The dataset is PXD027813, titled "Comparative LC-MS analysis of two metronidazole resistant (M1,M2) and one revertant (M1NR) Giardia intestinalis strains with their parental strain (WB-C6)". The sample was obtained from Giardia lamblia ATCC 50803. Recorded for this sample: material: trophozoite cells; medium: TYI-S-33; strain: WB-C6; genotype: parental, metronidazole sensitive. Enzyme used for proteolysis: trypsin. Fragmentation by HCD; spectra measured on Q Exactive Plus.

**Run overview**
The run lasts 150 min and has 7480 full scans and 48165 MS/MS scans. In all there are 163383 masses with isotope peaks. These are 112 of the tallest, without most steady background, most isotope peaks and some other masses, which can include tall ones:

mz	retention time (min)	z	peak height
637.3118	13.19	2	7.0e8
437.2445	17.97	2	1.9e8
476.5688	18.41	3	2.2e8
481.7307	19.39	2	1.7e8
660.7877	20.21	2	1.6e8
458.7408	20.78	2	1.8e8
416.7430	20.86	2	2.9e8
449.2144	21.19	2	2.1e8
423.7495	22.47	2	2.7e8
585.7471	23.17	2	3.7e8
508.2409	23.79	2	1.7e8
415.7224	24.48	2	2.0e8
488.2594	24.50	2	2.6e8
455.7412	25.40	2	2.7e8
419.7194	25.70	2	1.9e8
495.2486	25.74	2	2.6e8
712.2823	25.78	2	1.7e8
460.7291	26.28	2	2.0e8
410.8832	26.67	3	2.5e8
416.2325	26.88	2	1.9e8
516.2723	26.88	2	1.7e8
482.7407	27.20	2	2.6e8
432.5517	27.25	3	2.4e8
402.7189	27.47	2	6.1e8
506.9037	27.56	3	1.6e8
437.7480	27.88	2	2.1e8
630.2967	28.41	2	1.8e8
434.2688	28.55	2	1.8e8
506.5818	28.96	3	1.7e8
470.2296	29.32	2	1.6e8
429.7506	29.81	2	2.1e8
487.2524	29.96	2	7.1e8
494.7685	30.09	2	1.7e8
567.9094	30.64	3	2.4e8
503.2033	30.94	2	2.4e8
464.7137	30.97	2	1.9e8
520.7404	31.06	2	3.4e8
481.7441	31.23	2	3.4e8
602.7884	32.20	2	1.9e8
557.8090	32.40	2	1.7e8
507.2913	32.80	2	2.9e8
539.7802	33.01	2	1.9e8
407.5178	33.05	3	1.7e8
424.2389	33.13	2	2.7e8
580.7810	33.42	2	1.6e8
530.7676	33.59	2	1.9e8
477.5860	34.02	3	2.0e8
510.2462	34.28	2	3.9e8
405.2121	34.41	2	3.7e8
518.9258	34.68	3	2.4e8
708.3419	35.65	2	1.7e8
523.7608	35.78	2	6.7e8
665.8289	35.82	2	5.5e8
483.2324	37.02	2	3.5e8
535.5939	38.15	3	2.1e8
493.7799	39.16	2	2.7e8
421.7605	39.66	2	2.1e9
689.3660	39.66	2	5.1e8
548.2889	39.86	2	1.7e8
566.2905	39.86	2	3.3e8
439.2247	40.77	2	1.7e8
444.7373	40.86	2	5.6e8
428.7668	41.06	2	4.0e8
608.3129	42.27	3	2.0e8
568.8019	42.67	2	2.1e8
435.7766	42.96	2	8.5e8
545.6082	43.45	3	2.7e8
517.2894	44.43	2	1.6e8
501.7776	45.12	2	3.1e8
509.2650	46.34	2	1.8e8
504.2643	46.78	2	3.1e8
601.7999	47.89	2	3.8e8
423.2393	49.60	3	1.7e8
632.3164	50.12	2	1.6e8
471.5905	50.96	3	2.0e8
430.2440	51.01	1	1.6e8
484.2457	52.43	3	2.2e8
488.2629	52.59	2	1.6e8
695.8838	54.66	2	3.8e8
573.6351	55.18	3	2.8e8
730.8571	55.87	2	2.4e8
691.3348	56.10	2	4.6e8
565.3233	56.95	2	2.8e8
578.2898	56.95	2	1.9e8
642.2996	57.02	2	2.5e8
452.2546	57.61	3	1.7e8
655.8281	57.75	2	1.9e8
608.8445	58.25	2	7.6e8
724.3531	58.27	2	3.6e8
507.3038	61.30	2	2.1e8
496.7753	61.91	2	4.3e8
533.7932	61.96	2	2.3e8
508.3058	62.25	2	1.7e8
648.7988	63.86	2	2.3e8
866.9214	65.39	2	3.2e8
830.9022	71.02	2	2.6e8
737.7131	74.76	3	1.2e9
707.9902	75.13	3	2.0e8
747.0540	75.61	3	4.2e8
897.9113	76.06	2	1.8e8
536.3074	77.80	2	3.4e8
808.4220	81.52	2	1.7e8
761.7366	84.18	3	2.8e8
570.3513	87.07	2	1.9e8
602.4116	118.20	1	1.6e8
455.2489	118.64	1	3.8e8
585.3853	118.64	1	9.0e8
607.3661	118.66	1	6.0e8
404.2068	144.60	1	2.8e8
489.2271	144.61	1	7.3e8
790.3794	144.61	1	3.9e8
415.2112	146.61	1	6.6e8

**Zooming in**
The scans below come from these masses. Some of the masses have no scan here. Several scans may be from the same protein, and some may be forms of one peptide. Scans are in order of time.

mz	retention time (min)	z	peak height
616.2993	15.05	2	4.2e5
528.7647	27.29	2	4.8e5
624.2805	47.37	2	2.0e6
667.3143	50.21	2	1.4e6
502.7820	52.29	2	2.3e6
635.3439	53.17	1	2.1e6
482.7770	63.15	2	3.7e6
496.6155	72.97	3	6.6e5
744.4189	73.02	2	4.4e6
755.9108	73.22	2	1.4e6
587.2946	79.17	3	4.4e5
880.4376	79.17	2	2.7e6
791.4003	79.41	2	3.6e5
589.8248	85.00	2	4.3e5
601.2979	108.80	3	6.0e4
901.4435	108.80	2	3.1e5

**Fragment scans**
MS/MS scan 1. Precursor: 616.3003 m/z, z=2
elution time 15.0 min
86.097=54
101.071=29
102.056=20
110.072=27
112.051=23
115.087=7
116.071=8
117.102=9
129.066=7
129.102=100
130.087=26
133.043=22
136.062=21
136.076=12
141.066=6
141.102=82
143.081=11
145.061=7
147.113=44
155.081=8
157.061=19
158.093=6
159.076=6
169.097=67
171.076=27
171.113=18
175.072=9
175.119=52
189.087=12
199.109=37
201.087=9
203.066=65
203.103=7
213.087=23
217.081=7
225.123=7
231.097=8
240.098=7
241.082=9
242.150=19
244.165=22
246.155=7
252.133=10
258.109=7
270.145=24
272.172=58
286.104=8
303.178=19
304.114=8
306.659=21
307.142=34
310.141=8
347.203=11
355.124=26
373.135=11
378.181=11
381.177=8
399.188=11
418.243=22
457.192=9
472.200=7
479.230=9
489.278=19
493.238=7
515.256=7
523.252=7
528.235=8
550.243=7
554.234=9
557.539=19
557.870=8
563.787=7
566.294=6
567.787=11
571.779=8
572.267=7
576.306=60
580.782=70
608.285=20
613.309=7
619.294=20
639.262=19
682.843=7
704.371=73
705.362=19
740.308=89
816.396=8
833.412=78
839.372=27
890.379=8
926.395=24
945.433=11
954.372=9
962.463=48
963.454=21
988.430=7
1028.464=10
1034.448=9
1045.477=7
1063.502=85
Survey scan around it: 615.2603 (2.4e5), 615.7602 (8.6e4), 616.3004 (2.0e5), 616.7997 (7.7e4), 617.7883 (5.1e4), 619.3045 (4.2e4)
Annotation: [(175.12, "y1 +R"), (246.16, "y2 +A"), (347.20, "y3 +T"), (418.24, "y4 +A"), (489.28, "y5 +A"), (576.31, "y6 +S"), (704.37, "y7 +Q"), (833.41, "y8 +E"), (962.46, "y9 +E"), (1063.50, "y10 +T"), (580.78, "y11^2+ +P"), (169.10, "b2 +AP"), (270.15, "b3 +T"), (399.19, "b4 +E"), (528.24, "b5 +E"), (158.09, "y1-17"), (945.43, "y9-17"), (523.25, "y10-18^2+"), (571.78, "y11-18^2+"), (572.27, "y11-17^2+"), (252.13, "b3-18"), (381.18, "b4-18"), (639.26, "b6-17"), (141.10, "a2"), (242.15, "a3"), (457.19, "PTEE internal"), (101.07, "immonium Q"), (102.06, "immonium E")]
Top candidate: APTEEQSAATAR
Chance of being right: 99%
Protein: Uncharacterized protein (GL50803_0015530, D3KG78)

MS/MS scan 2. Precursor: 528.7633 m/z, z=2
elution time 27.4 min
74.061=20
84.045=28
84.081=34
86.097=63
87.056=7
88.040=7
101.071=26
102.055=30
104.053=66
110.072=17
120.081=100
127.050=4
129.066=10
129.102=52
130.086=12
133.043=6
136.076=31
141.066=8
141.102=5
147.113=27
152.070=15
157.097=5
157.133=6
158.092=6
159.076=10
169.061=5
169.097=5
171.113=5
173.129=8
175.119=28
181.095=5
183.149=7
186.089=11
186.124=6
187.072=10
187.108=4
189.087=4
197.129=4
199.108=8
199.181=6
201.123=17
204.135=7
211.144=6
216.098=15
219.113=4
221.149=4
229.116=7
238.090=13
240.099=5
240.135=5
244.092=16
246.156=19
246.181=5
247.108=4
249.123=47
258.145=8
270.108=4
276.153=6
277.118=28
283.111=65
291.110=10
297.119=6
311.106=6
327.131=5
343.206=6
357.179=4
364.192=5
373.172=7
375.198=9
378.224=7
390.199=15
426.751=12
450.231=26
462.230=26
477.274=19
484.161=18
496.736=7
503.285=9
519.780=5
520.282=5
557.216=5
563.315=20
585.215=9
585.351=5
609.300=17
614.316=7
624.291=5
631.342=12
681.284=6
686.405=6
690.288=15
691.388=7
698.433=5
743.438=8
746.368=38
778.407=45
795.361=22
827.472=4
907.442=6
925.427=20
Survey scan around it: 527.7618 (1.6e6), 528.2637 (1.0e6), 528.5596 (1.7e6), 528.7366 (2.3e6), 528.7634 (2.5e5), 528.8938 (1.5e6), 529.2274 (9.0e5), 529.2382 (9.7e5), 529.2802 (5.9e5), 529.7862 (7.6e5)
Annotation: [(175.12, "y1 +R"), (450.23, "y4 +SST"), (563.32, "y5 +I"), (778.41, "y7 +SQ"), (907.44, "y8 +E"), (277.12, "b2 +FE"), (158.09, "y1-17"), (249.12, "a2"), (74.06, "immonium T"), (84.05, "immonium E-18"), (86.10, "immonium L/I"), (101.07, "immonium Q"), (102.06, "immonium E"), (120.08, "immonium F")]
Top candidate: FESQISSTR via the M+2 peak
Chance of being right: 65%
Alternatives: other - 35%
Protein: Emp24/gp25L/p24 family/GOLD protein (GL50803_0040244, A0A644F232), if the peptide is right

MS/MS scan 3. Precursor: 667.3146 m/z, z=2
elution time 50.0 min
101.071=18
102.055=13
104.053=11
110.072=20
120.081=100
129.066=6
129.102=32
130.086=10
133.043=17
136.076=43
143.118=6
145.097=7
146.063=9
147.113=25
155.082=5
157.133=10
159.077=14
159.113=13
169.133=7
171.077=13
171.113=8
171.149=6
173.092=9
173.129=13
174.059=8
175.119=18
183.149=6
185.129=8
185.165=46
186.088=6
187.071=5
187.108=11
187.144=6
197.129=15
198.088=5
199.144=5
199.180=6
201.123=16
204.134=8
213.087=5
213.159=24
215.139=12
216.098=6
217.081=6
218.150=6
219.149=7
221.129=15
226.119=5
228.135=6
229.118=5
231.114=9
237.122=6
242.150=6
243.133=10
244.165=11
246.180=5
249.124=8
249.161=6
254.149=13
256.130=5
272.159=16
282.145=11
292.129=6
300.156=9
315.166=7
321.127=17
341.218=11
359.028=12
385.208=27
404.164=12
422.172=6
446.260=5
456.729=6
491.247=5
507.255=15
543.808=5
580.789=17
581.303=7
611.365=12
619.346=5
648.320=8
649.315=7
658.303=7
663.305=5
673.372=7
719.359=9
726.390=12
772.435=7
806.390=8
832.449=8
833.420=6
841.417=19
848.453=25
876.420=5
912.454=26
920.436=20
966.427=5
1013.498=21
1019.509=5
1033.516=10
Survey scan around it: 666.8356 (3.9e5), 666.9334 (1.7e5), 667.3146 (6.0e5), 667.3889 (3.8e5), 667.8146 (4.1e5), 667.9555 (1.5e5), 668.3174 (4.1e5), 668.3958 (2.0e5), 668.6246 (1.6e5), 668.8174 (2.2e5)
Annotation: [(147.11, "y1 +K"), (244.17, "y2 +P"), (341.22, "y3 +P"), (611.37, "y5 +NR"), (726.39, "y6 +D"), (841.42, "y7 +D"), (912.45, "y8 +A"), (456.73, "y8^2+"), (1013.50, "y9 +T"), (507.26, "y9^2+"), (580.79, "y10^2+ +F"), (174.06, "b1 +(ac)-M"), (321.13, "b2 +F"), (422.17, "b3 +T"), (129.10, "y1-18"), (130.09, "y1-17"), (404.16, "b3-18"), (146.06, "a1"), (658.30, "parent-18^2+"), (104.05, "immonium M"), (120.08, "immonium F")]
Top candidate: (ac)-MFTADDNRPPK
Chance of being right: 99%
Protein: Uncharacterized protein (GL50803_008968, A8BCI0)

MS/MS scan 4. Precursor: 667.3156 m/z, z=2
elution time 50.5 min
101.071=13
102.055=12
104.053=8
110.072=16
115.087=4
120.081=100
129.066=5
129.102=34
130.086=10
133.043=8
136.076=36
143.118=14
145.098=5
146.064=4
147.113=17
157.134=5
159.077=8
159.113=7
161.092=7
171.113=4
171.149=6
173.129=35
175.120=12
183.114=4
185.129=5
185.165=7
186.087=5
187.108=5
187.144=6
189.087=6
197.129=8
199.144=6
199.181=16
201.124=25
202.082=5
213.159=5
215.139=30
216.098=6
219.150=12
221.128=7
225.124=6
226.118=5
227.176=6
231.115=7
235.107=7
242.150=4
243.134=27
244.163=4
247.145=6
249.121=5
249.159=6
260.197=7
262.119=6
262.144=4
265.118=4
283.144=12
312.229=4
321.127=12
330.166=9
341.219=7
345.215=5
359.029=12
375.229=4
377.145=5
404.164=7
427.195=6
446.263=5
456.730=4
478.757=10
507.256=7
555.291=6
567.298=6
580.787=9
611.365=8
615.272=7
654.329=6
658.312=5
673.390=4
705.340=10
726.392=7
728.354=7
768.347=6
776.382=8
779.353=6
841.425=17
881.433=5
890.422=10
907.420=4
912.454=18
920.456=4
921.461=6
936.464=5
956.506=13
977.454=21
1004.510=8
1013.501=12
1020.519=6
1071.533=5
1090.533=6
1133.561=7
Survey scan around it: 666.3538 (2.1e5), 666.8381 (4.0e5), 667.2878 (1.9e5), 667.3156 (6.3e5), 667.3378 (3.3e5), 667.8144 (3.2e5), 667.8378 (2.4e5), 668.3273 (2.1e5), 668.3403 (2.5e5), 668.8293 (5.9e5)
Same precursor as scan 3. The peaks in common include that scan's y5, y6, y7, y8, y8^2+, y9, y9^2+ and y10^2+.
Annotation: [(147.11, "y1 +K"), (244.16, "y2 +P"), (341.22, "y3 +P"), (611.37, "y5 +NR"), (726.39, "y6 +D"), (841.43, "y7 +D"), (912.45, "y8 +A"), (456.73, "y8^2+"), (1013.50, "y9 +T"), (507.26, "y9^2+"), (580.79, "y10^2+ +F"), (321.13, "b2 +(ac)-MF"), (129.10, "y1-18"), (130.09, "y1-17"), (404.16, "b3-18"), (146.06, "a1"), (658.31, "parent-18^2+"), (104.05, "immonium M"), (120.08, "immonium F")]
Top candidate: (ac)-MFTADDNRPPK
Chance of being right: 99%
Protein: Uncharacterized protein (GL50803_008968, A8BCI0)

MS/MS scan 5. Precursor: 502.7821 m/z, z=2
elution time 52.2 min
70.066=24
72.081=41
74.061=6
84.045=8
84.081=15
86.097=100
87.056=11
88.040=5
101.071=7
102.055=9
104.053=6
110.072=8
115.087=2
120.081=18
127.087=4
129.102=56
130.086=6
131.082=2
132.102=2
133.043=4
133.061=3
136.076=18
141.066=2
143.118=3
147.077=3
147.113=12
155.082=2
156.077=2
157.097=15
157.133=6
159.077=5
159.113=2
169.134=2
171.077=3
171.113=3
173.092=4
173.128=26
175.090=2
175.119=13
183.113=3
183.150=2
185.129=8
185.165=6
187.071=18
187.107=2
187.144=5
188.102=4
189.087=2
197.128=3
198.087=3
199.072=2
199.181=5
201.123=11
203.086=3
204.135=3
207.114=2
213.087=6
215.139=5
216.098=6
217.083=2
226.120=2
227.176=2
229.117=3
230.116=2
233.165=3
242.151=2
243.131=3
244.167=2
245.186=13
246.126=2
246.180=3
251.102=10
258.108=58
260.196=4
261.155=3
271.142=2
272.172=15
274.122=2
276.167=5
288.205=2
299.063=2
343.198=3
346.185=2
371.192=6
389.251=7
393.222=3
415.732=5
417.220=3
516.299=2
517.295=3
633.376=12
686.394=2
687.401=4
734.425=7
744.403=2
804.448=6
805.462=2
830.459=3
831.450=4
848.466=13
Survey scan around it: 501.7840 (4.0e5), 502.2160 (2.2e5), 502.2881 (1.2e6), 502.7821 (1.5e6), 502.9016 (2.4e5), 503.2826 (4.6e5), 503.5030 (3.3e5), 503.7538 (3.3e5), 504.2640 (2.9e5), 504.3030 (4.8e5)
Annotation: [(175.12, "y1 +R"), (276.17, "y2 +T"), (389.25, "y3 +L"), (633.38, "y5 +ML"), (734.43, "y6 +T"), (848.47, "y7 +N"), (157.10, "b2 +GV"), (271.14, "b3 +N"), (415.73, "y7-18^2+"), (129.10, "a2"), (72.08, "immonium V"), (74.06, "immonium T"), (86.10, "immonium L/I"), (87.06, "immonium N"), (104.05, "immonium M")]
Top candidate: GVNTMLLTR
Chance of being right: 99%
Protein: Cystatin (GL50803_0027918, A8BPS7)

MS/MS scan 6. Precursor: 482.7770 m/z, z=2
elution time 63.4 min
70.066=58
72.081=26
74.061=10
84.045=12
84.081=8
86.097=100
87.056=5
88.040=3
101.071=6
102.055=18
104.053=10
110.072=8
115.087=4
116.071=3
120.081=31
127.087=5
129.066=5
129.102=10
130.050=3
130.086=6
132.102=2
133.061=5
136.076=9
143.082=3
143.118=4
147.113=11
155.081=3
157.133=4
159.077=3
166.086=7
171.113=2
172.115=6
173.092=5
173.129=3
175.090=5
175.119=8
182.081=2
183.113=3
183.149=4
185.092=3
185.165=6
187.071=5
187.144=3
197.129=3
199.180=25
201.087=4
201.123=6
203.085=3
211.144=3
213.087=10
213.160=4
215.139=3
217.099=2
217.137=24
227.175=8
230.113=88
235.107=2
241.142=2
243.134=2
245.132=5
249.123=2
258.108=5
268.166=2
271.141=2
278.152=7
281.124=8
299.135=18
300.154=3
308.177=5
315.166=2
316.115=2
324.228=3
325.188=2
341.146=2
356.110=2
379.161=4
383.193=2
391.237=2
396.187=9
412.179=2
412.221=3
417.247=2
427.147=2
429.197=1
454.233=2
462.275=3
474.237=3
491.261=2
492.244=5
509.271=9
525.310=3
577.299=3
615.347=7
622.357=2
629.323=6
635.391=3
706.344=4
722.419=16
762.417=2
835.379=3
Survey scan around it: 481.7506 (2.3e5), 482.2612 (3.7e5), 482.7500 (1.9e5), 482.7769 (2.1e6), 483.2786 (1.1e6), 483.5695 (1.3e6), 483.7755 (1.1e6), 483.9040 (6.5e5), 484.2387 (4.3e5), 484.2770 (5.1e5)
Annotation: [(147.11, "y1 +K"), (509.27, "y4 +YAQ"), (622.36, "y5 +I"), (230.11, "b2 +TQ"), (129.10, "y1-18"), (130.09, "y1-17"), (491.26, "y4-18"), (492.24, "y4-17"), (213.09, "b2-17"), (325.19, "b3-18"), (74.06, "a1"), (84.05, "immonium Q-17"), (84.08, "immonium K-17"), (86.10, "immonium L/I"), (101.07, "immonium Q"), (136.08, "immonium Y")]
Top candidate: TQIIYAQK
Chance of being right: 50%
Alternatives: other - 50%
Protein: Uncharacterized protein (DHA2_150299, V6TGU7), if the peptide is right

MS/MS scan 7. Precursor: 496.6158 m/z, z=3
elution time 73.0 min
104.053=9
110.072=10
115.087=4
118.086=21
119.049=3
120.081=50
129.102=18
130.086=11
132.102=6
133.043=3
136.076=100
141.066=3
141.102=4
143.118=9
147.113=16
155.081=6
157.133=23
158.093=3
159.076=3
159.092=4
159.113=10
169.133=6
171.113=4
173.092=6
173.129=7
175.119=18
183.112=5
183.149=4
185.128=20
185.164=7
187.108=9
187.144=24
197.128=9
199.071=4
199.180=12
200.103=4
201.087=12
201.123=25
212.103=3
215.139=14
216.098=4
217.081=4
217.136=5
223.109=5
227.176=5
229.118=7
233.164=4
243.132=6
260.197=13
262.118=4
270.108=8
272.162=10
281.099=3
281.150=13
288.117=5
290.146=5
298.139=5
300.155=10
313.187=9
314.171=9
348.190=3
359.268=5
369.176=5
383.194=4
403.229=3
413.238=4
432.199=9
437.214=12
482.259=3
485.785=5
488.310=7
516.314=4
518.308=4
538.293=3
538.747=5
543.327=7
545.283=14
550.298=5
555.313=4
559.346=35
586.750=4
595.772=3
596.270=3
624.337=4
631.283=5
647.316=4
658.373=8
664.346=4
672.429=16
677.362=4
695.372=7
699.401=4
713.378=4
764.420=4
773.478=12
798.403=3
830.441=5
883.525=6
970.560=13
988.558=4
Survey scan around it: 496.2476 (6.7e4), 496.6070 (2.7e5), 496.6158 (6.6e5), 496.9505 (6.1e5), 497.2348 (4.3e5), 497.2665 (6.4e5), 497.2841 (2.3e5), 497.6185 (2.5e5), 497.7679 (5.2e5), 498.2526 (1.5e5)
Annotation: [(147.11, "y1 +K"), (260.20, "y2 +I"), (359.27, "y3 +V"), (488.31, "y4 +E"), (559.35, "y5 +A"), (672.43, "y6 +I"), (773.48, "y7 +T"), (988.56, "y10 +SGA"), (185.13, "b2 +IA"), (314.17, "b3 +E"), (129.10, "y1-18"), (130.09, "y1-17"), (883.53, "y9-18"), (970.56, "y10-18"), (485.79, "y10-18^2+"), (383.19, "b4-18"), (482.26, "b5-18"), (798.40, "b9-18"), (157.13, "a2"), (216.10, "SGA internal"), (270.11, "AES-18 internal"), (288.12, "AES internal"), (300.16, "AEV internal"), (413.24, "IAEV internal")]
Top candidate: IAESVSGATIAEVIK
Chance of being right: 99%
Protein: Cystatin (GL50803_0027918, A8BPS7)

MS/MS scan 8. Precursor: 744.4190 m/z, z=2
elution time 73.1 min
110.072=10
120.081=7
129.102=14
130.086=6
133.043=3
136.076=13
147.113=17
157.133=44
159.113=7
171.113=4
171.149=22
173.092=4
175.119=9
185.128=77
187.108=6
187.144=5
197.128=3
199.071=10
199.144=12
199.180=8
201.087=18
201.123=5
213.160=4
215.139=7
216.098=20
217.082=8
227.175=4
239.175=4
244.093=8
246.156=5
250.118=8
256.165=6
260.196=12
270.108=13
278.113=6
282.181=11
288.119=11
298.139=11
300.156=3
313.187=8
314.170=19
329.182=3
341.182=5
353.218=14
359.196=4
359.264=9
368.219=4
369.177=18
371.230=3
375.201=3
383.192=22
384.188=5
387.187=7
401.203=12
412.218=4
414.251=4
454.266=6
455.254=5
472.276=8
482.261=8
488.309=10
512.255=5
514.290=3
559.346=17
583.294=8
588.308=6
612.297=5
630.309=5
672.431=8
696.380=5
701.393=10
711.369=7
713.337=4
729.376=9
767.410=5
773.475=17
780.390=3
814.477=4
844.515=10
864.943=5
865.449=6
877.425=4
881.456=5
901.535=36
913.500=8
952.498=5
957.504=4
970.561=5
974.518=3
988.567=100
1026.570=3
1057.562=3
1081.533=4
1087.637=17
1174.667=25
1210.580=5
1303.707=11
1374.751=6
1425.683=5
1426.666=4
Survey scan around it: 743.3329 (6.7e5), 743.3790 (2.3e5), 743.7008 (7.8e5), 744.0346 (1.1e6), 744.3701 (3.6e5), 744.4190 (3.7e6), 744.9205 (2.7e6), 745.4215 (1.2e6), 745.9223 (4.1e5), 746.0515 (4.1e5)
The same neutral mass as scan 7, at another charge and at about the same time. The peaks in common include that scan's y1, y2, y3, y4, y5, y6, y7 and y10.
Annotation: [(147.11, "y1 +K"), (260.20, "y2 +I"), (359.26, "y3 +V"), (488.31, "y4 +E"), (559.35, "y5 +A"), (672.43, "y6 +I"), (773.48, "y7 +T"), (844.52, "y8 +A"), (901.54, "y9 +G"), (988.57, "y10 +S"), (1087.64, "y11 +V"), (1174.67, "y12 +S"), (1303.71, "y13 +E"), (1374.75, "y14 +A"), (185.13, "b2 +IA"), (314.17, "b3 +E"), (401.20, "b4 +S"), (129.10, "y1-18"), (130.09, "y1-17"), (414.25, "y8-17^2+"), (970.56, "y10-18"), (383.19, "b4-18"), (482.26, "b5-18"), (157.13, "a2"), (159.11, "SV-28 internal"), (173.09, "AT internal"), (187.11, "SV internal"), (187.14, "TI-28 internal"), (197.13, "TI-18 internal"), (199.07, "ES-18 internal"), (201.09, "AE internal"), (213.16, "VI internal"), (215.14, "TI internal"), (216.10, "SGA internal"), (217.08, "ES internal"), (270.11, "AES-18 internal"), (288.12, "AES internal"), (300.16, "AEV internal"), (387.19, "AESV internal")]
Top candidate: IAESVSGATIAEVIK
Chance of being right: 99%
Protein: Cystatin (GL50803_0027918, A8BPS7)

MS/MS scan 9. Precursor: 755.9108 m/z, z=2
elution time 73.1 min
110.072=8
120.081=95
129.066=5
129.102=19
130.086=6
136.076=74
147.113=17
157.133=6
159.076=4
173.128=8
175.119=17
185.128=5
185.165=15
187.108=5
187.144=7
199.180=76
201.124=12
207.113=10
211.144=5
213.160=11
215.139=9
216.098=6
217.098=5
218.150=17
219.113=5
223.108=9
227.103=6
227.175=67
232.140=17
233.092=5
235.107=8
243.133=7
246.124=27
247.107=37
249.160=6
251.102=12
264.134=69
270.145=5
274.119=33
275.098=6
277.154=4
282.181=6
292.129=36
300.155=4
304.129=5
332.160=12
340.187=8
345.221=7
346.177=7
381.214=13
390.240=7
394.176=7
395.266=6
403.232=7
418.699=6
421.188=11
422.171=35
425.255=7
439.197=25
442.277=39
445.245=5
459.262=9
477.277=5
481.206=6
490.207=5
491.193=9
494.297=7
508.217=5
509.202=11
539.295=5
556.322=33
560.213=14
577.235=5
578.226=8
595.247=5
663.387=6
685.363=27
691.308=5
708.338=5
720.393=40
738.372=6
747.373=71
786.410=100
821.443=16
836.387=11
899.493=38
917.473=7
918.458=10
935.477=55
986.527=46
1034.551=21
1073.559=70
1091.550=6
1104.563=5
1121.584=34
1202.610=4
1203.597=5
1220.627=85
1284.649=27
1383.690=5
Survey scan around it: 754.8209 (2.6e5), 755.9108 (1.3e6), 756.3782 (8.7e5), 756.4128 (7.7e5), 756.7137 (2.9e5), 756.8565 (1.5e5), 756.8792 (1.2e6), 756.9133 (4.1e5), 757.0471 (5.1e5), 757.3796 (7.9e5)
Annotation: [(147.11, "y1 +K"), (218.15, "y2 +A"), (381.21, "y3 +Y"), (494.30, "y4 +L"), (720.39, "y6 +PE"), (821.44, "y7 +T"), (935.48, "y8 +N"), (1034.55, "y9 +V"), (1121.58, "y10 +S"), (1284.65, "y11 +Y"), (227.18, "b2 +LL"), (390.24, "b3 +Y"), (129.10, "y1-18"), (130.09, "y1-17"), (201.12, "y2-17"), (917.47, "y8-18"), (918.46, "y8-17"), (1104.56, "y10-17"), (459.26, "b4-18"), (199.18, "a2"), (340.19, "PEL internal"), (136.08, "immonium Y")]
Top candidate: LLYSVNTPELYAK
Chance of being right: 99%
Protein: Emp24/gp25L/p24 family/GOLD protein (GL50803_0040244, A0A644F232)

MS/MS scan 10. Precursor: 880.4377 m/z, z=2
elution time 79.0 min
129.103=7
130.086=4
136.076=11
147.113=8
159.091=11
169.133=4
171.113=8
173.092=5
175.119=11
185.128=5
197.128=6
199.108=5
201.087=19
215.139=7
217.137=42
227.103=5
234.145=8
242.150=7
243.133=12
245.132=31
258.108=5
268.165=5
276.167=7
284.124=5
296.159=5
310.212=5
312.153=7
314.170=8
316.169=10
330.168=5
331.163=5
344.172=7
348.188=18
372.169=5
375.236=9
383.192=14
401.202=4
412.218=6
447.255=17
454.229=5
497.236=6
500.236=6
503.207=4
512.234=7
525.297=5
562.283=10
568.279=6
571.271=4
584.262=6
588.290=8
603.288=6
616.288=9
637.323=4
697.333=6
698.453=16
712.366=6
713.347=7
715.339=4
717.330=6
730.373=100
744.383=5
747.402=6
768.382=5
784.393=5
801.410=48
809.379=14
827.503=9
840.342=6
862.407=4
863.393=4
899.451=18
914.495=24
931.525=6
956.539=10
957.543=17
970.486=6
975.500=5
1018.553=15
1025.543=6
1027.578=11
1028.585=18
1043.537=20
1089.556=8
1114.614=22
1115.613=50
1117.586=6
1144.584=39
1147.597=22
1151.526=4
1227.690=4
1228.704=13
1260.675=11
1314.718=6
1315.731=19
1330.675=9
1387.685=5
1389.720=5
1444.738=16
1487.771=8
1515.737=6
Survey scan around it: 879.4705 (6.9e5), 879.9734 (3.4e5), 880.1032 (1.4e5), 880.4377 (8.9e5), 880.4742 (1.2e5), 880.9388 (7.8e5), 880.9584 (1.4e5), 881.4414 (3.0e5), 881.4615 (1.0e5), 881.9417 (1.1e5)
Annotation: [(147.11, "y1 +K"), (234.15, "y2 +S"), (348.19, "y3 +N"), (447.26, "y4 +V"), (562.28, "y5 +D"), (730.37, "y7 +PA"), (801.41, "y8 +A"), (914.50, "y9 +L"), (1043.54, "y10 +E"), (1144.58, "y11 +T"), (1330.68, "y12 +W"), (1387.69, "y13 +G"), (1515.74, "y15 +AG"), (245.13, "b2 +ML"), (316.17, "b3 +A"), (616.29, "b6 +GGW"), (129.10, "y1-18"), (130.09, "y1-17"), (331.16, "y3-17"), (712.37, "y7-18"), (713.35, "y7-17"), (217.14, "a2"), (185.13, "LA internal"), (215.14, "EL-28 internal"), (242.15, "LAG internal"), (243.13, "EL internal"), (284.12, "PAD internal"), (296.16, "ELA-18 internal"), (314.17, "ELA internal"), (372.17, "AGGW internal"), (383.19, "PADV internal"), (497.24, "PADVN internal"), (159.09, "immonium W")]
Top candidate: MLAGGWTELAPADVNSK
Chance of being right: 99%
Protein: Cystatin (GL50803_0027918, A8BPS7)

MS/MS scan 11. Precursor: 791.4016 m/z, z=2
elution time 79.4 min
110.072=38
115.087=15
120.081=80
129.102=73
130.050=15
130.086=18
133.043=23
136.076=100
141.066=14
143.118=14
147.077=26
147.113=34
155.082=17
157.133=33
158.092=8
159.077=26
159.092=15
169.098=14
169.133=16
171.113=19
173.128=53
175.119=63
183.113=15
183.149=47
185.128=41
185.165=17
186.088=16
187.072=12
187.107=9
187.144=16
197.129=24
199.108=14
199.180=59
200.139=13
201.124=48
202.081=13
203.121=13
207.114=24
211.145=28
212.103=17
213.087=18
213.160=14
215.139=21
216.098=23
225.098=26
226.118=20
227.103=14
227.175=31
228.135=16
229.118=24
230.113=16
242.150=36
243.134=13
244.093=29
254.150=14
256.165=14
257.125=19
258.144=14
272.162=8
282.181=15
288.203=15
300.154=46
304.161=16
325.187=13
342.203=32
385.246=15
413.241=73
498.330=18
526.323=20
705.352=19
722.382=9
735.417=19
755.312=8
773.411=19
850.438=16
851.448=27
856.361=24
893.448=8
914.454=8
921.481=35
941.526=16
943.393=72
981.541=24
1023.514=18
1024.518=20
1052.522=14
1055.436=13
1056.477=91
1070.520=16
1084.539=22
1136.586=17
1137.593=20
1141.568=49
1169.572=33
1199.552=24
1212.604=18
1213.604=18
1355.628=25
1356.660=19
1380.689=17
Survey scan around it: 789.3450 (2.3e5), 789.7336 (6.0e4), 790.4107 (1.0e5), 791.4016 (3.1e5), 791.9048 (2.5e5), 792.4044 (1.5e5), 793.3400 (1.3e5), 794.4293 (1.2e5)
Annotation: [(175.12, "y1 +R"), (755.31, "y5"), (856.36, "y6 +T"), (943.39, "y7 +S"), (1056.48, "y8 +L"), (1169.57, "y9 +I"), (1355.63, "y11 +DA"), (227.18, "b2 +LL"), (342.20, "b3 +D"), (413.24, "b4 +A"), (526.32, "b5 +I"), (158.09, "y1-17"), (199.18, "a2"), (385.25, "a4"), (498.33, "a5"), (300.15, "LDA internal"), (133.04, "immonium C(cam)"), (136.08, "immonium Y")]
Top candidate: LLDAILSTEQC(cam)YR
Chance of being right: 99%
Protein: Uncharacterized protein (DHA2_150299, V6TGU7)

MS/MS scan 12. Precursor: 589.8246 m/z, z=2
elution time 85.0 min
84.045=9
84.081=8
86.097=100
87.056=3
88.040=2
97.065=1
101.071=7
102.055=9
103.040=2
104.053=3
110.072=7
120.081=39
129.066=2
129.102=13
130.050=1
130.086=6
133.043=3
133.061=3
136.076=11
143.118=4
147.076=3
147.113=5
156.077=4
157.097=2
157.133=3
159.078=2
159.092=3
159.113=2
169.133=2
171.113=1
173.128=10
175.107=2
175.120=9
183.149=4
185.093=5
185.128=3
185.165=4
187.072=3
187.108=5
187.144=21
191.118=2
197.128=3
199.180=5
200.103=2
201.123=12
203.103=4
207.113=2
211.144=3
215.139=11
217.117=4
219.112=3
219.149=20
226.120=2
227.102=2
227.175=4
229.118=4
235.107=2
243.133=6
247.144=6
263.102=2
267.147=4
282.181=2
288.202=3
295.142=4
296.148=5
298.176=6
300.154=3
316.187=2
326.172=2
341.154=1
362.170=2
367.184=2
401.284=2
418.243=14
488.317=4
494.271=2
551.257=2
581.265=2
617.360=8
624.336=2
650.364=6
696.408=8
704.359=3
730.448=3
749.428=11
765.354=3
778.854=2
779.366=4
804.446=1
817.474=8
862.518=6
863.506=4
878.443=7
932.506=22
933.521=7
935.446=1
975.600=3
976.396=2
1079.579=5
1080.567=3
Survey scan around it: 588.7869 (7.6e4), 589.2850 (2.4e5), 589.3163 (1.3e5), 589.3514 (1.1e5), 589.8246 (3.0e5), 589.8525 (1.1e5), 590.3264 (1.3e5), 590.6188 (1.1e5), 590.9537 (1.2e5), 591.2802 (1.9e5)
Annotation: [(175.12, "y1 +R"), (288.20, "y2 +I"), (401.28, "y3 +I"), (488.32, "y4 +S"), (617.36, "y5 +E"), (730.45, "y6 +L"), (817.47, "y7 +S"), (932.51, "y8 +D"), (1079.58, "y9 +F"), (247.14, "b2 +VF"), (362.17, "b3 +D"), (219.15, "a2"), (84.05, "immonium E-18"), (86.10, "immonium L/I"), (88.04, "immonium D"), (102.06, "immonium E"), (120.08, "immonium F")]
Top candidate: VFDSLESIIR
Chance of being right: 99%
Protein: Uncharacterized protein (DHA2_150299, V6TGU7)

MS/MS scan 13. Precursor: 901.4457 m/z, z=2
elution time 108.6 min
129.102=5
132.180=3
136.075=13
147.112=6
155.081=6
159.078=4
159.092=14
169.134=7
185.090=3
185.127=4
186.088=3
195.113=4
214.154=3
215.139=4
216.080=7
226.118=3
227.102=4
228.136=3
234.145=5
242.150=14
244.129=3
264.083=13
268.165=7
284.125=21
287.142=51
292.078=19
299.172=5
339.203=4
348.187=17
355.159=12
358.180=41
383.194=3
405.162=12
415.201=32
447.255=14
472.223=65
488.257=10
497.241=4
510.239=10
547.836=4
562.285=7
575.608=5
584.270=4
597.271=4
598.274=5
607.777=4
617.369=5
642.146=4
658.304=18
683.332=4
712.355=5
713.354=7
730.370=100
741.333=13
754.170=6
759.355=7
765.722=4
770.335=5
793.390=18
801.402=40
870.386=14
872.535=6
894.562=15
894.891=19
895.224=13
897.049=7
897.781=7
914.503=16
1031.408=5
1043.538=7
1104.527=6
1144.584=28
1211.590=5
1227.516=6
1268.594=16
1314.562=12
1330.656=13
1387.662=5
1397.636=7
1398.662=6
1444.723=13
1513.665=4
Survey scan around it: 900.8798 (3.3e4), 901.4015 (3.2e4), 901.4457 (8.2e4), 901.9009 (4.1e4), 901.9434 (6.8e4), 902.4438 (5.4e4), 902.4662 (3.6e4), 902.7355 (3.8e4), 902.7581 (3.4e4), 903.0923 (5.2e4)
Relative to scan 10, this peptide measures about 42.02 Da heavier. Shared peaks include that scan's y5, y7, y8, y9, y10, y11, y12 and y13. Shifted by that mass: scan 10's b2 to 287.14, b3 to 358.18, b6 to 658.30.
Annotation: [(147.11, "y1 +K"), (234.15, "y2 +S"), (348.19, "y3 +N"), (447.26, "y4 +V"), (562.29, "y5 +D"), (730.37, "y7 +PA"), (801.40, "y8 +A"), (914.50, "y9 +L"), (1043.54, "y10 +E"), (1144.58, "y11 +T"), (1330.66, "y12 +W"), (1387.66, "y13 +G"), (1444.72, "y14 +G"), (287.14, "b2 +(ac)-ML"), (358.18, "b3 +A"), (415.20, "b4 +G"), (472.22, "b5 +G"), (658.30, "b6 +W"), (759.36, "b7 +T"), (129.10, "y1-18"), (712.36, "y7-18"), (713.35, "y7-17"), (741.33, "b7-18"), (870.39, "b8-18"), (185.13, "LA internal"), (186.09, "AGG internal"), (242.15, "LAG internal"), (284.13, "PAD internal"), (299.17, "LAGG internal"), (355.16, "APAD internal"), (383.19, "PADV internal"), (584.27, "PADVNS internal"), (159.09, "immonium W")]
Top candidate: (ac)-MLAGGWTELAPADVNSK
Chance of being right: 99%
Protein: Cystatin (GL50803_0027918, A8BPS7)

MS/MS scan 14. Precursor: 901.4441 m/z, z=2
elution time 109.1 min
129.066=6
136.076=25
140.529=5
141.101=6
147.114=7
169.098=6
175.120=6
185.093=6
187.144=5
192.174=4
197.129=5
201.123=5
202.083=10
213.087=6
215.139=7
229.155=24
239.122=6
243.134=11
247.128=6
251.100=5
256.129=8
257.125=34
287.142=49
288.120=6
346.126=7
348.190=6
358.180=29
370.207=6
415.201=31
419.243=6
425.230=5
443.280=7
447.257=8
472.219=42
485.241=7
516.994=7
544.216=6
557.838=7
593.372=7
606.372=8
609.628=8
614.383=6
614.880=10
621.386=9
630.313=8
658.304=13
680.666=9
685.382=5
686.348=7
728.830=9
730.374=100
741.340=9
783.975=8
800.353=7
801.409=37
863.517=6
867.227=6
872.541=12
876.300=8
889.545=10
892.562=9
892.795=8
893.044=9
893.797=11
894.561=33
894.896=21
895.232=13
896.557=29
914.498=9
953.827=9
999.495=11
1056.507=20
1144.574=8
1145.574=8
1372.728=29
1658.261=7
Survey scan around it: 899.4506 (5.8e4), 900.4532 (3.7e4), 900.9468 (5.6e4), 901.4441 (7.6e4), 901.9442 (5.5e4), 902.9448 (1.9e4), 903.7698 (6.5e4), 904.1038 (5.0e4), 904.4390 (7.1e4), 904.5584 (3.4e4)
Same precursor as scan 13. Shared peaks include scan 13's b6, y1, y3, y4, y7, y8, y9 and y11.
Annotation: [(147.11, "y1 +K"), (348.19, "y3 +NS"), (447.26, "y4 +V"), (730.37, "y7 +PAD"), (801.41, "y8 +A"), (914.50, "y9 +L"), (1144.57, "y11 +TE"), (287.14, "b2 +(ac)-ML"), (358.18, "b3 +A"), (415.20, "b4 +G"), (472.22, "b5 +G"), (658.30, "b6 +W"), (741.34, "b7-18"), (1145.57, "y11 M+1")]
Top candidate: (ac)-MLAGGWTELAPADVNSK
Chance of being right: 99%
Protein: Cystatin (GL50803_0027918, A8BPS7)

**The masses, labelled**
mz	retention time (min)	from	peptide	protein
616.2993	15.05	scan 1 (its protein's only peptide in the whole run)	APTEEQSAATAR	Uncharacterized protein (D3KG78) (rests on one peptide)
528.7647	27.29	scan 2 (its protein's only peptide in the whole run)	FESQISSTR via the M+2 peak (uncertain)	Emp24/gp25L/p24 family/GOLD protein (A0A644F232), if the peptide is right (rests on one peptide)
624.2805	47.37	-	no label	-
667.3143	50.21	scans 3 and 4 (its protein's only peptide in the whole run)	(ac)-MFTADDNRPPK	Uncharacterized protein (A8BCI0) (rests on one peptide)
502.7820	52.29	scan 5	GVNTMLLTR	Cystatin (A8BPS7)
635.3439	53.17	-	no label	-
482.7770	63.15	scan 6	TQIIYAQK (uncertain)	Uncharacterized protein (V6TGU7), if the peptide is right
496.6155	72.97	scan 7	IAESVSGATIAEVIK	Cystatin (A8BPS7)
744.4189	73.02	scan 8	IAESVSGATIAEVIK	Cystatin (A8BPS7)
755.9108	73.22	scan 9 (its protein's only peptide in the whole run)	LLYSVNTPELYAK	Emp24/gp25L/p24 family/GOLD protein (A0A644F232) (rests on one peptide)
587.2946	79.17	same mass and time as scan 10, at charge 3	MLAGGWTELAPADVNSK	Cystatin (A8BPS7)
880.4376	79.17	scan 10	MLAGGWTELAPADVNSK	Cystatin (A8BPS7)
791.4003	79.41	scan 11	LLDAILSTEQC(cam)YR	Uncharacterized protein (V6TGU7)
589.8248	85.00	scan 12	VFDSLESIIR	Uncharacterized protein (V6TGU7)
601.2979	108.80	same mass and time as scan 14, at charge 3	(ac)-MLAGGWTELAPADVNSK	Cystatin (A8BPS7)
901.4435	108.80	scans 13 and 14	(ac)-MLAGGWTELAPADVNSK	Cystatin (A8BPS7)

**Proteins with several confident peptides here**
- Scans 5, 7, 8, 10, 13 and 14: 3 peptides of Cystatin (GL50803_0027918, A8BPS7). These scans cover residues 1-17, 26-40 and 48-56 of its 95 residues.
- Scans 11 and 12: 2 peptides of Uncharacterized protein (DHA2_150299, V6TGU7). These scans cover residues 2586-2598 and 2922-2931 of its 3044 residues. Scan 6 may belong here too.